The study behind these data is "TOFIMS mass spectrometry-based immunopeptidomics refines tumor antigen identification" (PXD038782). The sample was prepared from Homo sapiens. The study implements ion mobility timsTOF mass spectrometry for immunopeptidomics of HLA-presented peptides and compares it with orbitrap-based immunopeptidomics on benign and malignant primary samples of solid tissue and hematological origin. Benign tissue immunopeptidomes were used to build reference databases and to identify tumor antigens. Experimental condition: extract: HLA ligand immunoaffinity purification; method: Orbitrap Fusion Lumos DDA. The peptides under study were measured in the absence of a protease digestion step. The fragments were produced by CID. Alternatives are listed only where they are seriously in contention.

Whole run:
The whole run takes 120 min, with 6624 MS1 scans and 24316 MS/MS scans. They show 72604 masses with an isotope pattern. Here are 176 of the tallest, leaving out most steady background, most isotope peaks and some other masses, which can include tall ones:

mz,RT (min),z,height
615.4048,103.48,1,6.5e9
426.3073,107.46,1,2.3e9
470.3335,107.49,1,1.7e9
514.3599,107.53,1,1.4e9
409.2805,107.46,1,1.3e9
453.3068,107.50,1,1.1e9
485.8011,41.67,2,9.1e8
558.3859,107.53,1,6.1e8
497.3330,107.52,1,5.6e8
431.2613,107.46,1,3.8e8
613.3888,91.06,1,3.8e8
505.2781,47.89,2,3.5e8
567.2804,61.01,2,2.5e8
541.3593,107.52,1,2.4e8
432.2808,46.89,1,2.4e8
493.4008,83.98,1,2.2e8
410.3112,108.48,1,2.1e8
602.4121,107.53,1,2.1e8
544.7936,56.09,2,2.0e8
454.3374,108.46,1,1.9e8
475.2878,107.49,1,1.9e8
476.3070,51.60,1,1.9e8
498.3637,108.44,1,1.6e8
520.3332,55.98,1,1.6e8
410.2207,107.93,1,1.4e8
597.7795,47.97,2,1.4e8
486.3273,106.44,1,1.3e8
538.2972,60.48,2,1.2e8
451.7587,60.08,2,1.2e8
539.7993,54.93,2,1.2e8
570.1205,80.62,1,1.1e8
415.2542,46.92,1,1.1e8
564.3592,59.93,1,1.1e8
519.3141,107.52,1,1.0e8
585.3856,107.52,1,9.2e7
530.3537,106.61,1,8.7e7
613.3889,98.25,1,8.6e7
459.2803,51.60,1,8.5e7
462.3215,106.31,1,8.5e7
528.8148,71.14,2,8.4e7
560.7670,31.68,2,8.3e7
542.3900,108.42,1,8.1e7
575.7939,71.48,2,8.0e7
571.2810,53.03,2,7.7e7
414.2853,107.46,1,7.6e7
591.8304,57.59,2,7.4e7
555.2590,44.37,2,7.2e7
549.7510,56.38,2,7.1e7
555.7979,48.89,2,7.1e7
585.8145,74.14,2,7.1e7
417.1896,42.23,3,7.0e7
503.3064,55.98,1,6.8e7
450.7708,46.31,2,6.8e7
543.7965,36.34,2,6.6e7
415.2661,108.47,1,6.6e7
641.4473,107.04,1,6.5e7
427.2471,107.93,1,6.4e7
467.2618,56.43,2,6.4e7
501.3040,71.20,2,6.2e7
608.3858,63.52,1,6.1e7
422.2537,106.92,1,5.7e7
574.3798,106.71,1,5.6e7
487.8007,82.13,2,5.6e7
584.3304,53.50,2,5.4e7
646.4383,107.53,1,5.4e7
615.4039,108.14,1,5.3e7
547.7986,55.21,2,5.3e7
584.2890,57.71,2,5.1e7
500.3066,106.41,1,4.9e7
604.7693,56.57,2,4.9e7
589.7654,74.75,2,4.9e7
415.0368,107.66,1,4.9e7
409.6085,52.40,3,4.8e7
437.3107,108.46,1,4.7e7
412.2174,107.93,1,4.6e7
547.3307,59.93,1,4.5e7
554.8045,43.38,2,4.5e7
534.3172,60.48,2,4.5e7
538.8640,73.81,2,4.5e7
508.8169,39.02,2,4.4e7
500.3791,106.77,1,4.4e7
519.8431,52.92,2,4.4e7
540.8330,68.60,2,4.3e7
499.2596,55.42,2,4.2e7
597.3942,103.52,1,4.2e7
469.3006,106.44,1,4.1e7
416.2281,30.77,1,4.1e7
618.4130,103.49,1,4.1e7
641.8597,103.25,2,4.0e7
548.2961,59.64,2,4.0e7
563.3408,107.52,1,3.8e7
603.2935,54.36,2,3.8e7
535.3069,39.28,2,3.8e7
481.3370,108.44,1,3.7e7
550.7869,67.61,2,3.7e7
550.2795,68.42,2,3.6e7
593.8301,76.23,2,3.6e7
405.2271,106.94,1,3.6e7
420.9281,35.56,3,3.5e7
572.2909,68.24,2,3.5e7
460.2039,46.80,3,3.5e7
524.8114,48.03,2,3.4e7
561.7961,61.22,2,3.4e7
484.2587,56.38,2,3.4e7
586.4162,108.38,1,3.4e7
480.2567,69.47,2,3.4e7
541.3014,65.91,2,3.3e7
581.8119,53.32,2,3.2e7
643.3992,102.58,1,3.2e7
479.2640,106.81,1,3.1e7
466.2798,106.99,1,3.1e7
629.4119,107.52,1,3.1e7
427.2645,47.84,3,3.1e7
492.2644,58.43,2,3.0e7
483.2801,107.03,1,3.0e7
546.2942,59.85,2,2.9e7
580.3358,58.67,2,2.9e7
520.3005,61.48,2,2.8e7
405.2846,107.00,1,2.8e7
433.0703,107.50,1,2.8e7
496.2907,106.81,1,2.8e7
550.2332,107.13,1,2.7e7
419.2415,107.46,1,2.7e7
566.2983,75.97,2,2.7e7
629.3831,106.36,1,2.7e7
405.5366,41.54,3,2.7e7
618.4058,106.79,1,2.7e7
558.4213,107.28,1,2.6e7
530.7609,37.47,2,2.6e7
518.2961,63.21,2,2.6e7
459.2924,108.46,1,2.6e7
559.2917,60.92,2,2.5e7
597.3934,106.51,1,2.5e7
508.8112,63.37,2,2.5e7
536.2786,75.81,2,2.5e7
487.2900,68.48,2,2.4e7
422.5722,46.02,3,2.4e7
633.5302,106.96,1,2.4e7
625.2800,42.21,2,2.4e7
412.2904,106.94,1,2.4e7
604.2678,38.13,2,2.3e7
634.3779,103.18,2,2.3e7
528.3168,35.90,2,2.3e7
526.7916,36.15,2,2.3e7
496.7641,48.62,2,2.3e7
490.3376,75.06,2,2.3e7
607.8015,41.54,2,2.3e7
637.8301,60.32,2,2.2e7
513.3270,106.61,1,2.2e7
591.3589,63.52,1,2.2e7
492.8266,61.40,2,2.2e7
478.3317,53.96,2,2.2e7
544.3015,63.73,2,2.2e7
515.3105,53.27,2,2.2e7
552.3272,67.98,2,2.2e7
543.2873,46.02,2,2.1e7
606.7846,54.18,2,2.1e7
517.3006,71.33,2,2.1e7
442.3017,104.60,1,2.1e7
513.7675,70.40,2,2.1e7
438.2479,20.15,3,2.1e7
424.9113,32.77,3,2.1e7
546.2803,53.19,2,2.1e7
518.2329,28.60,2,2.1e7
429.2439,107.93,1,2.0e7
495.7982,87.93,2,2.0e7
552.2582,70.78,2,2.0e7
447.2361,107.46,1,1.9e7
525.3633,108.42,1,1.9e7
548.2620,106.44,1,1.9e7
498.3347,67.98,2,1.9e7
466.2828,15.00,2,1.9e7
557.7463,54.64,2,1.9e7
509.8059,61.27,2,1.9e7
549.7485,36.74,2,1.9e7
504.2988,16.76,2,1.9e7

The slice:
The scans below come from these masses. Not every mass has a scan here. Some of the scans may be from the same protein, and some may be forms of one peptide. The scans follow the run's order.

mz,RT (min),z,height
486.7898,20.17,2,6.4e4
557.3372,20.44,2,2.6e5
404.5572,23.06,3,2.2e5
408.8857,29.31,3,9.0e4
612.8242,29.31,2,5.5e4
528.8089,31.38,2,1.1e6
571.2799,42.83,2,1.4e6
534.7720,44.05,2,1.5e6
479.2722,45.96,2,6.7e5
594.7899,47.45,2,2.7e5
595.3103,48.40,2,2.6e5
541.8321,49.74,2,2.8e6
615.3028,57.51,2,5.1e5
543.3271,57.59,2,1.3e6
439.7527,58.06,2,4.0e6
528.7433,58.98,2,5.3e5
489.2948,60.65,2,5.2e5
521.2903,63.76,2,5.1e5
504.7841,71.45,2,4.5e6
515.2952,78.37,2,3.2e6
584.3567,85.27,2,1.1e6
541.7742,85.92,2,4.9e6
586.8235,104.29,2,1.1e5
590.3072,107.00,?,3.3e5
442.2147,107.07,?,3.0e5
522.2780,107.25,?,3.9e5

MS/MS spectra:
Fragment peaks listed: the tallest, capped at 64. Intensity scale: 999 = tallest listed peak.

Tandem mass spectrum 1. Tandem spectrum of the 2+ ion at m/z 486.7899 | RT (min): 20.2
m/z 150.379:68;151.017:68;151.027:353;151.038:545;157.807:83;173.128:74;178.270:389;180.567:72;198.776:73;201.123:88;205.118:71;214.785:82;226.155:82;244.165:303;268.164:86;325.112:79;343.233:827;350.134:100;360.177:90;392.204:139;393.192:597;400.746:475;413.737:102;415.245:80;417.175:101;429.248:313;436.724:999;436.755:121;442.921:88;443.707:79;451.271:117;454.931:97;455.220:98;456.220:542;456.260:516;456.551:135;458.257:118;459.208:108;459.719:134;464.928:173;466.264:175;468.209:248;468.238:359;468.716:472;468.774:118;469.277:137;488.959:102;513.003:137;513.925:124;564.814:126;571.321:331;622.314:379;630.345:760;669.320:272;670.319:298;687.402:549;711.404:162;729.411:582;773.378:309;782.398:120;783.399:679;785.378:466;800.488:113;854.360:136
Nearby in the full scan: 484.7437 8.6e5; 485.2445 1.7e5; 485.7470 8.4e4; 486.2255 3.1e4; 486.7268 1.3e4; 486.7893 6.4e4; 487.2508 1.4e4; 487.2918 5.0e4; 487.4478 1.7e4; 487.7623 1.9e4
Suggested sequence: ATLTKDVPK
Est. probability: 99%
Source protein: Kazrin (KAZN, Q674X7)
Fragment assignments:
226.155 → y2-H2O
244.165 → y2
268.164 → b3-H2O
343.233 → y3
400.746 → y7²⁺
413.737 → b8²⁺
451.271 → y8²⁺
458.257 → y4
630.345 → b6
687.402 → y6
711.404 → b7-H2O
729.411 → b7
800.488 → y7

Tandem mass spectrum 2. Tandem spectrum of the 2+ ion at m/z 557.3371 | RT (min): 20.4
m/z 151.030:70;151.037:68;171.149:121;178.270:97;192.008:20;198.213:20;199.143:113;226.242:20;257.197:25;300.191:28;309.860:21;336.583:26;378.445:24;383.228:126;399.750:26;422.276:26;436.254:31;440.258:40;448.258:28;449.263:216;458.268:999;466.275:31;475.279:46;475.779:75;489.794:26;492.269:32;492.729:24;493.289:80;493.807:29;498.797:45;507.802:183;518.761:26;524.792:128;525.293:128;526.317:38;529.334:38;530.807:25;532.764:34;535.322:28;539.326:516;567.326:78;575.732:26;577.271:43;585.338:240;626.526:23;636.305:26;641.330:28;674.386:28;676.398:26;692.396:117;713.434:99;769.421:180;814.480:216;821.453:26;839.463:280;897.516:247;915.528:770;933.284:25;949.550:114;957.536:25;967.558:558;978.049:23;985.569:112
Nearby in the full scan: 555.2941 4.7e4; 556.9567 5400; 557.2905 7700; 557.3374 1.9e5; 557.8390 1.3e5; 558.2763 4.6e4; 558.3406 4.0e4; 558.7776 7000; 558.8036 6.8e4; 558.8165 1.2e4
Suggested sequence: VVTTKYFKK
Est. probability: 99%
Source protein: Monocarboxylate transporter 5 (SLC16A4, O15374)
Fragment assignments:
171.149 → a2
199.143 → b2
257.197 → y2-H2O
300.191 → b3
383.228 → b4-H2O
422.276 → y3
449.263 → y7-H2O²⁺
458.268 → y7²⁺
475.279 → b8-H2O²⁺
498.797 → y8-H2O²⁺
507.802 → y8²⁺
529.334 → b5
567.326 → y4-H2O
585.338 → y4
674.386 → b6-H2O
692.396 → b6
713.434 → y5
814.480 → y6
821.453 → b7-H2O
839.463 → b7
897.516 → y7-H2O
915.528 → y7
949.550 → b8-H2O
967.558 → b8

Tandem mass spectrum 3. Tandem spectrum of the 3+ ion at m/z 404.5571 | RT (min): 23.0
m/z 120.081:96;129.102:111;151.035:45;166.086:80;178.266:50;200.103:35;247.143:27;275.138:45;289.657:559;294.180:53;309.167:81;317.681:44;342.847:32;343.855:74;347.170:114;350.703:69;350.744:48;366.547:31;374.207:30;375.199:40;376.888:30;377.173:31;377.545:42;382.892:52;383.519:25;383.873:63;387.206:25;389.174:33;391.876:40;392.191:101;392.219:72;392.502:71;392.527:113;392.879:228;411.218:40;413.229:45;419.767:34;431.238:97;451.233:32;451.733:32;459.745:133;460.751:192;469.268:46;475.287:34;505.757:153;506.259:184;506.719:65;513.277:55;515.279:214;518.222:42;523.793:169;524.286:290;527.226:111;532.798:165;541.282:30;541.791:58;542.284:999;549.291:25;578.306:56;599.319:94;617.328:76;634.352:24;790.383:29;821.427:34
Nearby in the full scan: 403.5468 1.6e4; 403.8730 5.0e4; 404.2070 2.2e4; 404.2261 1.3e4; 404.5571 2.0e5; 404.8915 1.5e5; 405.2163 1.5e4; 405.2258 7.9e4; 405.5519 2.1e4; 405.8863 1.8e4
Suggested sequence: KYVKDFHKF
Est. probability: 99%
Source protein: Zinc finger protein 724 (ZNF724, A8MTY0)
Fragment assignments:
120.081 → immonium F
166.086 → y1
275.138 → b2-NH3
289.657 → y4²⁺
294.180 → y2
309.167 → b5-NH3²⁺
317.681 → b5²⁺
347.170 → y5²⁺
374.207 → b3-NH3
411.218 → y6²⁺
413.229 → y3-H2O
431.238 → y3
451.233 → b7-NH3²⁺
451.733 → b7-NH3²⁺ M+1
459.745 → b7²⁺
460.751 → y7²⁺
506.259 → YVKD internal
515.279 → b8-NH3²⁺
523.793 → b8²⁺
542.284 → y8²⁺
578.306 → y4
617.328 → b5-NH3
634.352 → b5
821.427 → y6

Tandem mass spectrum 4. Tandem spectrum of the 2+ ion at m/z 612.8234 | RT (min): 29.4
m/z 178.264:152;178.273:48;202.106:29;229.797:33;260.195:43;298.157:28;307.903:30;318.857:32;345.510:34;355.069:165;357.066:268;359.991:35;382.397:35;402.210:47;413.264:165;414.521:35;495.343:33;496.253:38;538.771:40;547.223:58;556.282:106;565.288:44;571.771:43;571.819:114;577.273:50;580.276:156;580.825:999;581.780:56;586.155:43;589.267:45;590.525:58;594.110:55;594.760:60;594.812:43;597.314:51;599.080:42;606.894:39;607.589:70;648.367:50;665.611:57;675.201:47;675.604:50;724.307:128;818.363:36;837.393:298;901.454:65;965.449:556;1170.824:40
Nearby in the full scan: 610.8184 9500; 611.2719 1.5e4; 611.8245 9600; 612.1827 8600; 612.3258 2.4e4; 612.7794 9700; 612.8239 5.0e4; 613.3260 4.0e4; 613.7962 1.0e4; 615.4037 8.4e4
Suggested sequence: RYQEM(+15.99)IQKL
Est. probability: 99%
Source protein: Sodium channel and clathrin linker 1 (SCLT1, Q96NL6)
Fragment assignments:
260.195 → y2
577.273 → b4
580.825 → prec-CH4SO²⁺
724.307 → b5
837.393 → b6
901.454 → b7-CH4SO
965.449 → b7

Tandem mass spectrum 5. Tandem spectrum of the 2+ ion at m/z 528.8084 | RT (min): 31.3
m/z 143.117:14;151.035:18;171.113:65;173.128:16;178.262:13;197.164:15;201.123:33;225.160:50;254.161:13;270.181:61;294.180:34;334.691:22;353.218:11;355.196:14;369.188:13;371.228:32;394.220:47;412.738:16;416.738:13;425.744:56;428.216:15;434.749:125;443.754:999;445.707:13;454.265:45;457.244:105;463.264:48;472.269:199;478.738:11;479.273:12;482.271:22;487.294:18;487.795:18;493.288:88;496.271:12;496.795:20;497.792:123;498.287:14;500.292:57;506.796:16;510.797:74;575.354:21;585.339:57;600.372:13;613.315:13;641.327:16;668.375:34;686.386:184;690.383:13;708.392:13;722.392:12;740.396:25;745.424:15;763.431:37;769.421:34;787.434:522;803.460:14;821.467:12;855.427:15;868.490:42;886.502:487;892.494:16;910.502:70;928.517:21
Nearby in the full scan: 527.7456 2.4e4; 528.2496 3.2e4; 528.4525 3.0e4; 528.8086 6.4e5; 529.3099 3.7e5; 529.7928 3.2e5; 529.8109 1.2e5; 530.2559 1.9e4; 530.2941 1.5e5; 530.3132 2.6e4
Suggested sequence: AVVTTKYFK
Est. probability: 99%
Source protein: Monocarboxylate transporter 5 (SLC16A4, O15374)
Fragment assignments:
143.117 → a2
171.113 → b2
173.128 → VT-CO internal
201.123 → VT internal
270.181 → b3
294.180 → y2
334.691 → y5-H2O²⁺
353.218 → b4-H2O
371.228 → b4
394.220 → y6²⁺
434.749 → y7-H2O²⁺
443.754 → y7²⁺
454.265 → b5-H2O
457.244 → y3
493.288 → y8²⁺
585.339 → y4
600.372 → b6
668.375 → y5-H2O
686.386 → y5
745.424 → b7-H2O
763.431 → b7
769.421 → y6-H2O
787.434 → y6
868.490 → y7-H2O
886.502 → y7
892.494 → b8-H2O
910.502 → b8

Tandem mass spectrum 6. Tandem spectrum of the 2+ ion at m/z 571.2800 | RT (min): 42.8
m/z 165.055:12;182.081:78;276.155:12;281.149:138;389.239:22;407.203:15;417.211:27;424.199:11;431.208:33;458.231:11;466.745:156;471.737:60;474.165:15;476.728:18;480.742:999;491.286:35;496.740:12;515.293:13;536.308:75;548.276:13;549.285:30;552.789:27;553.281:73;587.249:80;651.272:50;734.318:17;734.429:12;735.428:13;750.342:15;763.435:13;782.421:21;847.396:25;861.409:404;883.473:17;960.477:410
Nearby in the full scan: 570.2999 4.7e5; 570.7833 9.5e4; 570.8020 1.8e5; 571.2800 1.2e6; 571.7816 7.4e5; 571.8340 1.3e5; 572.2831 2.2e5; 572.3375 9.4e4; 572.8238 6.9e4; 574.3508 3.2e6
Suggested sequence: SYREDPIVY
Est. probability: 99%
Source protein: Hepatocyte growth factor receptor (MET, P08581)
Fragment assignments:
182.081 → y1
281.149 → y2
407.203 → b3
431.208 → b7²⁺
471.737 → b8-H2O²⁺
480.742 → b8²⁺
491.286 → y4
651.272 → b5
861.409 → b7
960.477 → b8

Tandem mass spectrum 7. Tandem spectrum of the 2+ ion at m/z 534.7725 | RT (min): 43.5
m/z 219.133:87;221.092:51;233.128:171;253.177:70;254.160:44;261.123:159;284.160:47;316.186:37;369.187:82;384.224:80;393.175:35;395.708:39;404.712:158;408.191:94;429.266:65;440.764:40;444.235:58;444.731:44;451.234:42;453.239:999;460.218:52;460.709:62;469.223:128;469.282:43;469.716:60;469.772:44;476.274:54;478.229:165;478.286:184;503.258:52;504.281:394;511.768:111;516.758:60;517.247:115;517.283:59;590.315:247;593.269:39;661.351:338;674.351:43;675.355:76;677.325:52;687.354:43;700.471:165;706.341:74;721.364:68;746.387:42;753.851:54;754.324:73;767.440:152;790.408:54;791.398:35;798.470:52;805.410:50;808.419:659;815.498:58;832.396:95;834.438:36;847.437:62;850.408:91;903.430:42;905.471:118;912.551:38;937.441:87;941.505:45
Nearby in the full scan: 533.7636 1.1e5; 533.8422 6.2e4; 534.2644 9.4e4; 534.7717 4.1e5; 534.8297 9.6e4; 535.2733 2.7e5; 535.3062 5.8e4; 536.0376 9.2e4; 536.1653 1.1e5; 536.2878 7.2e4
Suggested sequence: YPFANKESI
Est. probability: 99%
Source protein: Zinc finger MYM-type protein 4 (ZMYM4, Q5VZL5)
Fragment assignments:
219.133 → y2
233.128 → a2
261.123 → b2
395.708 → y7-H2O²⁺
404.712 → y7²⁺
408.191 → b3
444.235 → y8-H2O²⁺
444.731 → y8-NH3²⁺
453.239 → y8²⁺
460.218 → b8-H2O²⁺
460.709 → b8-NH3²⁺
469.223 → b8²⁺
476.274 → y4
590.315 → y5
593.269 → b5
661.351 → y6
721.364 → b6
790.408 → y7-H2O
791.398 → y7-NH3
808.419 → y7
832.396 → b7-H2O
850.408 → b7
905.471 → y8
937.441 → b8

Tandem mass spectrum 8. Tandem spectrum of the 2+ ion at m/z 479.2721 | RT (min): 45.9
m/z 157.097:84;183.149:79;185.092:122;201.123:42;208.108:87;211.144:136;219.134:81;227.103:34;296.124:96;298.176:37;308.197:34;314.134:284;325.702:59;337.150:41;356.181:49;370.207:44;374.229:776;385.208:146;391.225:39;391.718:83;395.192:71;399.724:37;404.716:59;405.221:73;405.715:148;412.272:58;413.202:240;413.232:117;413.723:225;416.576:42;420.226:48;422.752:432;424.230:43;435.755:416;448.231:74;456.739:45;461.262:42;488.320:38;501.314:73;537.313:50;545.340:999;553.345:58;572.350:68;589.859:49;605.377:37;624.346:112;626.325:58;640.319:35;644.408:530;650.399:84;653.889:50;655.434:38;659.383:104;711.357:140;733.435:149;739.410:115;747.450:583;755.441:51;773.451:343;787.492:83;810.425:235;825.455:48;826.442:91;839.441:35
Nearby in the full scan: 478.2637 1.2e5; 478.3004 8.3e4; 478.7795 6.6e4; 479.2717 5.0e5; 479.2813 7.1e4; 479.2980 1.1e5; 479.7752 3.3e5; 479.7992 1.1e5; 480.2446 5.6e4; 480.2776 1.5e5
Suggested sequence: SPEVGRLSL
Est. probability: 99%
Source protein: Nesprin-1 (SYNE1, Q8NF91)
Fragment assignments:
157.097 → a2
185.092 → b2
201.123 → y2-H2O
219.134 → y2
227.103 → PE internal
296.124 → b3-H2O
314.134 → b3
370.207 → b7²⁺
385.208 → a4
395.192 → b4-H2O
404.716 → b8-H2O²⁺
413.202 → b4
413.723 → b8²⁺
435.755 → y8²⁺
488.320 → y4
545.340 → y5
626.325 → b6
644.408 → y6
739.410 → b7
755.441 → y7-H2O
773.451 → y7
826.442 → b8

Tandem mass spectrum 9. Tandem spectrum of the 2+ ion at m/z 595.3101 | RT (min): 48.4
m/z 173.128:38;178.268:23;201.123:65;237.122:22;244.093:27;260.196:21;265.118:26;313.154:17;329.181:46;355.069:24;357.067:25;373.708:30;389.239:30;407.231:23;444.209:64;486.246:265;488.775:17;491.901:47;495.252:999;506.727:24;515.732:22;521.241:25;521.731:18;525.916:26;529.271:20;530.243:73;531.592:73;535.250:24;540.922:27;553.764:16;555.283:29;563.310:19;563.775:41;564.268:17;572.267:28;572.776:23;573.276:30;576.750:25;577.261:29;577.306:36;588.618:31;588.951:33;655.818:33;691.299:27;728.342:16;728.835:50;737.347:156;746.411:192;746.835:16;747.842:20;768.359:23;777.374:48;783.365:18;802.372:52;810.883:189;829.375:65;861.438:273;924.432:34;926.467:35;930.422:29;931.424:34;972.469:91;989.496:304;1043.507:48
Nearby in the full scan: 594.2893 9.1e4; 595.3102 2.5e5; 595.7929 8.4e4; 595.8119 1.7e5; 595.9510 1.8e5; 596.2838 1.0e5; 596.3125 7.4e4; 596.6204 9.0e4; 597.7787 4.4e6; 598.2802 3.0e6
Suggested sequence: TVQDPLM(+15.99)ELK
Est. probability: 99%
Source protein: Dystonin (DST, Q03001)
Fragment assignments:
173.128 → a2
201.123 → b2
244.093 → QD internal
260.196 → y2
329.181 → b3
373.708 → y6²⁺
389.239 → y3
444.209 → b4
486.246 → y8-H2O²⁺
495.252 → y8²⁺
563.310 → prec-CH4SO²⁺
746.411 → y6
783.365 → b7-H2O
861.438 → y7
930.422 → b8
931.424 → b8 M+1
972.469 → y8-NH3
989.496 → y8
1043.507 → b9

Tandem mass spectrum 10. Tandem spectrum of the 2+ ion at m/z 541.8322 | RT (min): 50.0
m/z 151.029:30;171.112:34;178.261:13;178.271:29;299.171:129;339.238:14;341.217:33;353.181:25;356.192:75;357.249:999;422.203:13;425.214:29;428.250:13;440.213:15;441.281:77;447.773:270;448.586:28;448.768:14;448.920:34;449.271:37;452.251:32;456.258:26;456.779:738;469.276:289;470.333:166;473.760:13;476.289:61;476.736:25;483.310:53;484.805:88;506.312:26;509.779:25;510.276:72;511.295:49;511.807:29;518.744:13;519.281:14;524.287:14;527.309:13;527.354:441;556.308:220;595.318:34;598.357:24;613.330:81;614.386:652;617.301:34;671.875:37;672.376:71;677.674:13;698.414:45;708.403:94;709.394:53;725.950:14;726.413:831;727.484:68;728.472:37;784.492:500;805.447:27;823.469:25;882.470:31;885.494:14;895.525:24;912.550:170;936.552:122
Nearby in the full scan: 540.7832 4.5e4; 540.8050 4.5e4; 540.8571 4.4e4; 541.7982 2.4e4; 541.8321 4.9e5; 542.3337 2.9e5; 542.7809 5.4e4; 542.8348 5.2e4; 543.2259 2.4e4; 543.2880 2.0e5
Suggested sequence: AVQGISGLPLK
Est. probability: 99%
Source protein: Pre-rRNA-processing protein TSR1 homolog (TSR1, Q2NL82)
Fragment assignments:
171.112 → b2
299.171 → b3
339.238 → y3-H2O
356.192 → b4
357.249 → y3
441.281 → a5
447.773 → y9-H2O²⁺
452.251 → b5-NH3
456.779 → y9²⁺
469.276 → b5
470.333 → y4
506.312 → y10²⁺
527.354 → y5
556.308 → b6
595.318 → b7-H2O
613.330 → b7
614.386 → y6
698.414 → a8
708.403 → b8-H2O
726.413 → b8
784.492 → y8
823.469 → b9
895.525 → y9-NH3
912.550 → y9
936.552 → b10

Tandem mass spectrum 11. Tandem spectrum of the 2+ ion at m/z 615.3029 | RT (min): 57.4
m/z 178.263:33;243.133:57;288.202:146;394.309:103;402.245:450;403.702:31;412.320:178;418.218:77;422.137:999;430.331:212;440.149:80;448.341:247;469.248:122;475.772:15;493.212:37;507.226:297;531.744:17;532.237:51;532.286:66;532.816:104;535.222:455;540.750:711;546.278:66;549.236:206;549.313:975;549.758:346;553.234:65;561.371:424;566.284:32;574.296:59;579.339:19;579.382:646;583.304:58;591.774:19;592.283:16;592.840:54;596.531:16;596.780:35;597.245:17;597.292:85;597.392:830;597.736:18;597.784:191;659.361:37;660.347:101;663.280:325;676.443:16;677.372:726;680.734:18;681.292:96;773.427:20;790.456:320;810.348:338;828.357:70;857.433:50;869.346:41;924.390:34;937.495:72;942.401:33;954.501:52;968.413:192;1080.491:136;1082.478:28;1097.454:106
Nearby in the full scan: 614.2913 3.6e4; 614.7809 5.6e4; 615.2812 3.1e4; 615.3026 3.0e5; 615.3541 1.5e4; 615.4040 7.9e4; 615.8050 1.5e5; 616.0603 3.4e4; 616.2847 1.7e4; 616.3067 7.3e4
Suggested sequence: EYM(+15.99)IQFNRL
Est. probability: 99%
Source protein: 3'-5' exoribonuclease HELZ2 (HELZ2, Q9BYK8)
Fragment assignments:
288.202 → y2
402.245 → y3
418.218 → FNR internal
422.137 → b3-H2O
440.149 → b3
469.248 → y7²⁺
532.286 → y4-NH3
535.222 → b4-H2O
540.750 → b8-H2O²⁺
546.278 → QFNR internal
549.313 → y4
549.758 → b8²⁺
553.234 → b4
583.304 → prec-CH4SO²⁺
660.347 → y5-NH3
663.280 → b5-H2O
677.372 → y5
681.292 → b5
773.427 → y6-NH3
790.456 → y6
810.348 → b6-H2O
828.357 → b6
924.390 → b7-H2O
937.495 → y7
942.401 → b7
1080.491 → b8-H2O

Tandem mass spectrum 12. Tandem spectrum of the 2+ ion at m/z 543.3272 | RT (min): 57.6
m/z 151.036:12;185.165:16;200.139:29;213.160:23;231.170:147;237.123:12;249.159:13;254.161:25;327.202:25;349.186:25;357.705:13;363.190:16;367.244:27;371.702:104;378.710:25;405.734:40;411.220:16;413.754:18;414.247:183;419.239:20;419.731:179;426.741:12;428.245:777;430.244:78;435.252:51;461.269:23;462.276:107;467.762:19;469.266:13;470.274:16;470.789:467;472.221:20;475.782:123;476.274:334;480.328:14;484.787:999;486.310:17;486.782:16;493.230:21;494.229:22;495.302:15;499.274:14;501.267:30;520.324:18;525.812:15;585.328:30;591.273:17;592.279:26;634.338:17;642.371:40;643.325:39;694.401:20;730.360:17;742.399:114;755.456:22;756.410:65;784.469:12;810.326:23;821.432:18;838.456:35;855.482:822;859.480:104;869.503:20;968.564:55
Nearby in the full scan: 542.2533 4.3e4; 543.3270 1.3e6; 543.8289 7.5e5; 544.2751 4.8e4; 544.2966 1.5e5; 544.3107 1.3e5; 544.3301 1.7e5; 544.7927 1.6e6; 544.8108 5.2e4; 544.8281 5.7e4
Suggested sequence: LPRQFNVIV
Est. probability: 99%
Source protein: Nesprin-1 (SYNE1, Q8NF91)
Fragment assignments:
213.160 → y2-H2O
231.170 → y2
254.161 → PR internal
327.202 → NVI internal
367.244 → b3
378.710 → b6²⁺
419.239 → b7-H2O²⁺
419.731 → b7-NH3²⁺
428.245 → b7²⁺
475.782 → b8-H2O²⁺
476.274 → b8-NH3²⁺
484.787 → b8²⁺
486.782 → y8²⁺
495.302 → b4
642.371 → b5
643.325 → PRQFN internal
742.399 → PRQFNV internal
756.410 → b6
838.456 → b7-NH3
855.482 → b7
968.564 → b8

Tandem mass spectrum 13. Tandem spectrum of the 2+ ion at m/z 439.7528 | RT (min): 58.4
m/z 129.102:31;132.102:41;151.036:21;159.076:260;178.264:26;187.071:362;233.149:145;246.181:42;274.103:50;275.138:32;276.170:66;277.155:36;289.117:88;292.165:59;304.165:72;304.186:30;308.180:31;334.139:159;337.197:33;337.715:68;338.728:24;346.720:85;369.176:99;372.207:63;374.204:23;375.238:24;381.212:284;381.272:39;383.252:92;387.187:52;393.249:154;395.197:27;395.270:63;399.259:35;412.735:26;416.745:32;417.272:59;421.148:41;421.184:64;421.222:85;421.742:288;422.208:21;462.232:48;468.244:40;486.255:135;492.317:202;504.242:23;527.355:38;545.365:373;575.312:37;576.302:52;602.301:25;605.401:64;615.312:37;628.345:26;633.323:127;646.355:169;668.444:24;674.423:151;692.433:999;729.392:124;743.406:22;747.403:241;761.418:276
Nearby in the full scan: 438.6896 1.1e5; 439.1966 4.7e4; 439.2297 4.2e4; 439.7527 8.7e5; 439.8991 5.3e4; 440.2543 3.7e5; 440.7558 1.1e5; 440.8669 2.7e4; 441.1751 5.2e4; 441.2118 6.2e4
Suggested sequence: DAFKIATL
Est. probability: 99%
Source protein: Zinc finger SWIM domain-containing protein 6 (ZSWIM6, Q9HCJ5)
Fragment assignments:
132.102 → y1
159.076 → a2
187.071 → b2
233.149 → y2
276.170 → FK internal
304.186 → y3
334.139 → b3
337.715 → y6-H2O²⁺
346.720 → y6²⁺
374.204 → b7²⁺
399.259 → y4-H2O
417.272 → y4
462.232 → b4
527.355 → y5-H2O
545.365 → y5
628.345 → b6-H2O
646.355 → b6
674.423 → y6-H2O
692.433 → y6
729.392 → b7-H2O
747.403 → b7
Likely interfering peptide: DASLVFKV/2 at m/z 439.75, with y2 246.181, b3 274.103, b4 387.187, y3 393.249, b5 486.255, y4 492.317, y5 605.401, b6 633.323, b7 761.418

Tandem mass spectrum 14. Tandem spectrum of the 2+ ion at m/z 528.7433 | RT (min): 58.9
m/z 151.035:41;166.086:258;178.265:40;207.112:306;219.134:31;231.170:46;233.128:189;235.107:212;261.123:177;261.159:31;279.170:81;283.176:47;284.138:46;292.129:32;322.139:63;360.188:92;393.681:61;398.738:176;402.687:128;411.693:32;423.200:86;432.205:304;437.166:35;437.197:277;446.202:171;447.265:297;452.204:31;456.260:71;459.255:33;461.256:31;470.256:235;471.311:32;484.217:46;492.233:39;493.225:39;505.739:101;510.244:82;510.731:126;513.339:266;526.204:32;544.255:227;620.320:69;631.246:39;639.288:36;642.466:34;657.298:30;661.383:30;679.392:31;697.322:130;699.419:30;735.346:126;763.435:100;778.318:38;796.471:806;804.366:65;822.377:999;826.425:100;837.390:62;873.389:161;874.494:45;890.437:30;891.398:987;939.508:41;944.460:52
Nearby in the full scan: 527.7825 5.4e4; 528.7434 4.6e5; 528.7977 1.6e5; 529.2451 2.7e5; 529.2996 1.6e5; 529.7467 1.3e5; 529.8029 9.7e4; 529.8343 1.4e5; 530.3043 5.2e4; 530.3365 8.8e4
Suggested sequence: AYSDGHFLF
Est. probability: 99%
Source protein: Teneurin-4 (TENM4, Q6N022)
Fragment assignments:
166.086 → y1
207.112 → a2
235.107 → b2
261.159 → y2-H2O
279.170 → y2
322.139 → b3
402.687 → y7-H2O²⁺
411.693 → y7²⁺
437.166 → b4
437.197 → b8-H2O²⁺
446.202 → b8²⁺
484.217 → y8-H2O²⁺
493.225 → y8²⁺
620.320 → y5
631.246 → b6
735.346 → y6
778.318 → b7
804.366 → y7-H2O
822.377 → y7
873.389 → b8-H2O
891.398 → b8
Likely interfering peptide: YPPWPGKIV/2 at m/z 528.80, with y2 231.170, b2 261.123, y5 513.339, b4 544.255, y6 699.419, y7 796.471, b7 826.425, b8 939.508

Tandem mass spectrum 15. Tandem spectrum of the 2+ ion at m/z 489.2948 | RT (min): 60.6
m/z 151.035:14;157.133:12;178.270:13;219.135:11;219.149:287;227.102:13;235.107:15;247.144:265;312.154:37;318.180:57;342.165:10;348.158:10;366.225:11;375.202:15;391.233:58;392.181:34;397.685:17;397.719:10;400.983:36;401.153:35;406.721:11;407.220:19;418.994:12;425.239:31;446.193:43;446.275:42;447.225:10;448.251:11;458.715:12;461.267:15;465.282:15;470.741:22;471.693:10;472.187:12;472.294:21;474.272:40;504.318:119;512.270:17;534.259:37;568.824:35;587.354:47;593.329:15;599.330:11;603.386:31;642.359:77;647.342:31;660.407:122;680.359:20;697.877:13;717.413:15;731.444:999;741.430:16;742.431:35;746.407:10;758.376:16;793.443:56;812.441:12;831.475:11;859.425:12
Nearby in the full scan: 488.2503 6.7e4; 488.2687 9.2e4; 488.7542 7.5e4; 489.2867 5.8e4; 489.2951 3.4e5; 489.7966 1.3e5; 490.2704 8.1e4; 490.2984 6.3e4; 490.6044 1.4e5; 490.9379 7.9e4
Suggested sequence: FVAGVLPFK
Est. probability: 99%
Source protein: RNA 3'-terminal phosphate cyclase (RTCA, O00442)
Fragment assignments:
219.149 → a2
247.144 → b2
318.180 → b3
366.225 → y7²⁺
375.202 → b4
391.233 → y3
446.275 → a5
474.272 → b5
504.318 → y4
587.354 → b6
603.386 → y5
660.407 → y6
731.444 → y7
831.475 → b8

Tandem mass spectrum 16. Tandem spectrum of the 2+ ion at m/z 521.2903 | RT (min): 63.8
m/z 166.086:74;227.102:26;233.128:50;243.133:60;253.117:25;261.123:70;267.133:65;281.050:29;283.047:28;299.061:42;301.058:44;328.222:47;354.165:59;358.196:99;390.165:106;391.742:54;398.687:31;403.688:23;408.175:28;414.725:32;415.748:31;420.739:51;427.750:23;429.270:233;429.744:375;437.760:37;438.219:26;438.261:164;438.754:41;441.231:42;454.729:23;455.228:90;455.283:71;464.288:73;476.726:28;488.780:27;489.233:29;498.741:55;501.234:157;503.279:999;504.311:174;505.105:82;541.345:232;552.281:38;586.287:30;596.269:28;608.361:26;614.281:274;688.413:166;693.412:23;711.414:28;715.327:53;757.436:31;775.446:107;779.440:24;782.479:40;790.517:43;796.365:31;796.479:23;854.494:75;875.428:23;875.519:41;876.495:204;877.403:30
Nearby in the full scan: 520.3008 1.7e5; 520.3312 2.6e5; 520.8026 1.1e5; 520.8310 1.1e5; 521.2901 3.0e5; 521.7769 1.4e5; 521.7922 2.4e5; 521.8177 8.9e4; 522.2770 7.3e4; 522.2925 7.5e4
Suggested sequence: RISAIFSTF
Est. probability: 99%
Source protein: Hepatocyte growth factor receptor (MET, P08581)
Fragment assignments:
166.086 → y1
267.133 → y2
354.165 → y3
429.744 → b8-H2O²⁺
438.754 → b8²⁺
501.234 → y4
541.345 → b5
688.413 → b6
757.436 → b7-H2O
775.446 → b7
876.495 → b8

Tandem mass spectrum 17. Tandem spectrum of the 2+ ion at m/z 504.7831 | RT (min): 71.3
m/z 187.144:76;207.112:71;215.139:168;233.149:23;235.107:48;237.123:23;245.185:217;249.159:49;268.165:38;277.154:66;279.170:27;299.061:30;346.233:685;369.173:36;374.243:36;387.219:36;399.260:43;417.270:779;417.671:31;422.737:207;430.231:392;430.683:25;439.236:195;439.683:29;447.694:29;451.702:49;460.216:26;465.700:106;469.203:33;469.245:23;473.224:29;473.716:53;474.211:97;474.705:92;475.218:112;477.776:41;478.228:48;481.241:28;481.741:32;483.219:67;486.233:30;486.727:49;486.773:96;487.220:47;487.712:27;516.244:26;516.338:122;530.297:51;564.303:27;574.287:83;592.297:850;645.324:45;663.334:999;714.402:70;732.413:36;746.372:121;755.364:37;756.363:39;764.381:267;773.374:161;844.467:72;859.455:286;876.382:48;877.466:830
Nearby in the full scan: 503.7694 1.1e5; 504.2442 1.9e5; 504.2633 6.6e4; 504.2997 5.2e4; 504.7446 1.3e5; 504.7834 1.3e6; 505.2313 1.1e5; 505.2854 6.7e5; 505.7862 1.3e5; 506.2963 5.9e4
Suggested sequence: IYSEVATLI
Est. probability: 99%
Source protein: Pericentriolar material 1 protein (PCM1, Q15154)
Fragment assignments:
187.144 → TL-CO internal
215.139 → TL internal
245.185 → y2
249.159 → a2
277.154 → b2
346.233 → y3
399.260 → y4-H2O
417.270 → y4
475.218 → b4-H2O
516.338 → y5
564.303 → a5
574.287 → b5-H2O
592.297 → b5
645.324 → b6-H2O
663.334 → b6
714.402 → y7-H2O
732.413 → y7
746.372 → b7-H2O
764.381 → b7
859.455 → b8-H2O
877.466 → b8

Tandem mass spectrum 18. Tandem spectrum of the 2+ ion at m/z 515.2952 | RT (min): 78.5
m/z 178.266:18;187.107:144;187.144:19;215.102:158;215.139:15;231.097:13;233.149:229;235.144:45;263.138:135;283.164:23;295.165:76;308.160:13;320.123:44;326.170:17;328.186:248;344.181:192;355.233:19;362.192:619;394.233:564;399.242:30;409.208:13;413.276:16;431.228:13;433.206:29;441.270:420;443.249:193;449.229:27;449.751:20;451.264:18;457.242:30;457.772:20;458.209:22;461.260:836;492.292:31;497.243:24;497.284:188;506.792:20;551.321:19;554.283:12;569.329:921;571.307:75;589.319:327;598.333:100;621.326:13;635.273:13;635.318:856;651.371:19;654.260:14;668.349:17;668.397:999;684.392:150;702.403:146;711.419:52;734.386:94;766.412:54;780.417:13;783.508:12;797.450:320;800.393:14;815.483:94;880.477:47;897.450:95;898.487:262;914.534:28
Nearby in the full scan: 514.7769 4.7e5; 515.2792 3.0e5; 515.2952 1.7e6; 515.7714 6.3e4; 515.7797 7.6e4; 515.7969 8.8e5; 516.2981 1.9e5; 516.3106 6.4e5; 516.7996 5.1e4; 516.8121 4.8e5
Suggested sequence: DVLLQVETI
Est. probability: 99%
Source protein: Dystonin (DST, Q03001)
Fragment assignments:
187.107 → a2
215.102 → b2
215.139 → y2-H2O
231.097 → ET internal
233.149 → y2
328.186 → b3
344.181 → y3-H2O
355.233 → LLQ internal
362.192 → y3
413.276 → a4
441.270 → b4
443.249 → y4-H2O
461.260 → y4
551.321 → b5-H2O
569.329 → b5
571.307 → y5-H2O
589.319 → y5
651.371 → b6-NH3
668.397 → b6
684.392 → y6-H2O
702.403 → y6
780.417 → b7-NH3
815.483 → y7
880.477 → b8-H2O
898.487 → b8

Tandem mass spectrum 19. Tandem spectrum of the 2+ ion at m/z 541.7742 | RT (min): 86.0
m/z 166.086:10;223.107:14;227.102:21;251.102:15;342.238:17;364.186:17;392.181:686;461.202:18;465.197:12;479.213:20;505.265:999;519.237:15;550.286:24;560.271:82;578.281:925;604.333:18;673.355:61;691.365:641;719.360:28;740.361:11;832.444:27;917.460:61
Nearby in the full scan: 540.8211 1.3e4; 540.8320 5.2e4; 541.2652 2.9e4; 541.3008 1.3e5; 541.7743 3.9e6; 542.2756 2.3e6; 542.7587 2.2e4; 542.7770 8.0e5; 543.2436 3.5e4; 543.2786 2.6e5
Suggested sequence: SYIDVLPEF
Est. probability: 99%
Source protein: Hepatocyte growth factor receptor (MET, P08581)
Fragment assignments:
166.086 → y1
223.107 → a2
227.102 → PE internal
251.102 → b2
364.186 → b3
392.181 → y3
461.202 → b4-H2O
479.213 → b4
505.265 → y4
550.286 → a5
560.271 → b5-H2O
578.281 → b5
604.333 → y5
673.355 → b6-H2O
691.365 → b6
719.360 → y6
832.444 → y7
917.460 → b8

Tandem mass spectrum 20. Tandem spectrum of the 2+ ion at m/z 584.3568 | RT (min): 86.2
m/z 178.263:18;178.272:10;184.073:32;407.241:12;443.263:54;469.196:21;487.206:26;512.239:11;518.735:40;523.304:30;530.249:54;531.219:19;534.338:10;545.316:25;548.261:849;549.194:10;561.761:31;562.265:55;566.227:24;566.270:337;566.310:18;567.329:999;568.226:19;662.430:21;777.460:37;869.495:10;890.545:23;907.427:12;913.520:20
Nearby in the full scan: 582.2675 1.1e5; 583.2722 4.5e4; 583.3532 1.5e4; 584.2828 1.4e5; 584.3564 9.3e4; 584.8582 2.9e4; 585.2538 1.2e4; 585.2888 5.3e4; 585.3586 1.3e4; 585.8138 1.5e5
Suggested sequence: no peptide assigned

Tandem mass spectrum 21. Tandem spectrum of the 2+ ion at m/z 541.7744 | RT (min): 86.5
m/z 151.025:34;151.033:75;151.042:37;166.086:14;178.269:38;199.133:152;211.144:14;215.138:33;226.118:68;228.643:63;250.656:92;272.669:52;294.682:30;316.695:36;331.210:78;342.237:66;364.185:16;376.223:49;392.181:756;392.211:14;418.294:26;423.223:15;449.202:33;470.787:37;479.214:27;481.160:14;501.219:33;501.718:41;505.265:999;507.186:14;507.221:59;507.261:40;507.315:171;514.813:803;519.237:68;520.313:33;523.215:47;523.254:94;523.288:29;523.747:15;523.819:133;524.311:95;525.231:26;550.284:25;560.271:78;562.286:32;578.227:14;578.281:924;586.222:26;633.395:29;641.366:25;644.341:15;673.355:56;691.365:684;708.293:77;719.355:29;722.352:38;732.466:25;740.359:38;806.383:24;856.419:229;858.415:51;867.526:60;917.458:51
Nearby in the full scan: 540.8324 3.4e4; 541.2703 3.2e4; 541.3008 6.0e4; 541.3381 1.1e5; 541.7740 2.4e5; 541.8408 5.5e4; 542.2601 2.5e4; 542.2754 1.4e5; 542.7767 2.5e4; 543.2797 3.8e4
The same precursor as scan 19 and at about the same time. The peaks in common include scan 19's b4, b5, b6, b8, y1, y3, y4 and y6.
Suggested sequence: SYIDVLPEF
Est. probability: 99%
Source protein: Hepatocyte growth factor receptor (MET, P08581)
Fragment assignments:
166.086 → y1
211.144 → LP internal
364.185 → b3
392.181 → y3
479.214 → b4
505.265 → y4
550.284 → a5
560.271 → b5-H2O
578.281 → b5
673.355 → b6-H2O
691.365 → b6
719.355 → y6
917.458 → b8

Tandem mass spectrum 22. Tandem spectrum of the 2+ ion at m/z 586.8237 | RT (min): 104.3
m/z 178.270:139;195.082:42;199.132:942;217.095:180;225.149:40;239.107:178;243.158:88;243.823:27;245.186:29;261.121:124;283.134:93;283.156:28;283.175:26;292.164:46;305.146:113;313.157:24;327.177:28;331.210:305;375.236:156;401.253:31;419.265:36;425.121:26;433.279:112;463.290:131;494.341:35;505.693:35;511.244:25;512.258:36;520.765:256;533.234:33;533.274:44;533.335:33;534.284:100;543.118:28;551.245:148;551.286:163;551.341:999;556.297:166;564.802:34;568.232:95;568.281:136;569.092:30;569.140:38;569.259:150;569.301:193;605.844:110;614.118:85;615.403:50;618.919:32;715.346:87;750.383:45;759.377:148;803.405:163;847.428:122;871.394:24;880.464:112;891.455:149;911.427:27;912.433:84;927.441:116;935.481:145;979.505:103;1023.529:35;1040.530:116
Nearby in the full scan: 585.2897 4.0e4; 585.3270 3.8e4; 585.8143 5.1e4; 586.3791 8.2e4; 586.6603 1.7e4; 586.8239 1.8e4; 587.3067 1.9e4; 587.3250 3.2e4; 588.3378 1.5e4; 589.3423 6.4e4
Suggested sequence: no confident match

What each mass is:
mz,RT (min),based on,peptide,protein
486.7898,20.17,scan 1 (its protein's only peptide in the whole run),ATLTKDVPK,KAZN (rests on one peptide)
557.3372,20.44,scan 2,VVTTKYFKK,SLC16A4
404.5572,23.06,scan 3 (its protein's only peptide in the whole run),KYVKDFHKF,ZNF724 (rests on one peptide)
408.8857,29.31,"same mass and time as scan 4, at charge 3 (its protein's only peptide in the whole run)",RYQEM(+15.99)IQKL,SCLT1 (rests on one peptide)
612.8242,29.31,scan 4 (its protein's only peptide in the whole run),RYQEM(+15.99)IQKL,SCLT1 (rests on one peptide)
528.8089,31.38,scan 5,AVVTTKYFK,SLC16A4
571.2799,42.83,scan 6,SYREDPIVY,MET
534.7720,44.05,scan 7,YPFANKESI,ZMYM4
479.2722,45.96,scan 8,SPEVGRLSL,SYNE1
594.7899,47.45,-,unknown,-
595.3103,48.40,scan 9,TVQDPLM(+15.99)ELK,DST
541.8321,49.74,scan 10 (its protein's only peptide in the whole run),AVQGISGLPLK,TSR1 (rests on one peptide)
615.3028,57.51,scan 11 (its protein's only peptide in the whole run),EYM(+15.99)IQFNRL,HELZ2 (rests on one peptide)
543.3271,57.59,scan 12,LPRQFNVIV,SYNE1
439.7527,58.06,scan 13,DAFKIATL,ZSWIM6
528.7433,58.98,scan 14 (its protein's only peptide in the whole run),AYSDGHFLF,TENM4 (rests on one peptide)
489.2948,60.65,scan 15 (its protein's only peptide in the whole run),FVAGVLPFK,RTCA (rests on one peptide)
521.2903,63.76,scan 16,RISAIFSTF,MET
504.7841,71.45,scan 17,IYSEVATLI,PCM1
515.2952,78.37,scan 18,DVLLQVETI,DST
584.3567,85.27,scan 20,unknown,-
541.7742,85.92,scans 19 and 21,SYIDVLPEF,MET
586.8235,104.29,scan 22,unknown,-
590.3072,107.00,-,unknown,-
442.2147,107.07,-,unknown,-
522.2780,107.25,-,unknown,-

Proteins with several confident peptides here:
- Scans 2 and 5: 2 peptides of Monocarboxylate transporter 5 (SLC16A4, O15374). These scans cover residues 133-142 of its 487 residues.
- Scans 6, 16, 19 and 21: 3 peptides of Hepatocyte growth factor receptor (MET, P08581). These scans cover residues 233-241, 737-745 and 1336-1344 of its 1390 residues.
- Scans 8 and 12: 2 peptides of Nesprin-1 (SYNE1, Q8NF91). These scans cover residues 4648-4656 and 5657-5665 of its 8797 residues.
- Scans 9 and 18: 2 peptides of Dystonin (DST, Q03001). These scans cover residues 5140-5148 and 6346-6355 of its 7570 residues.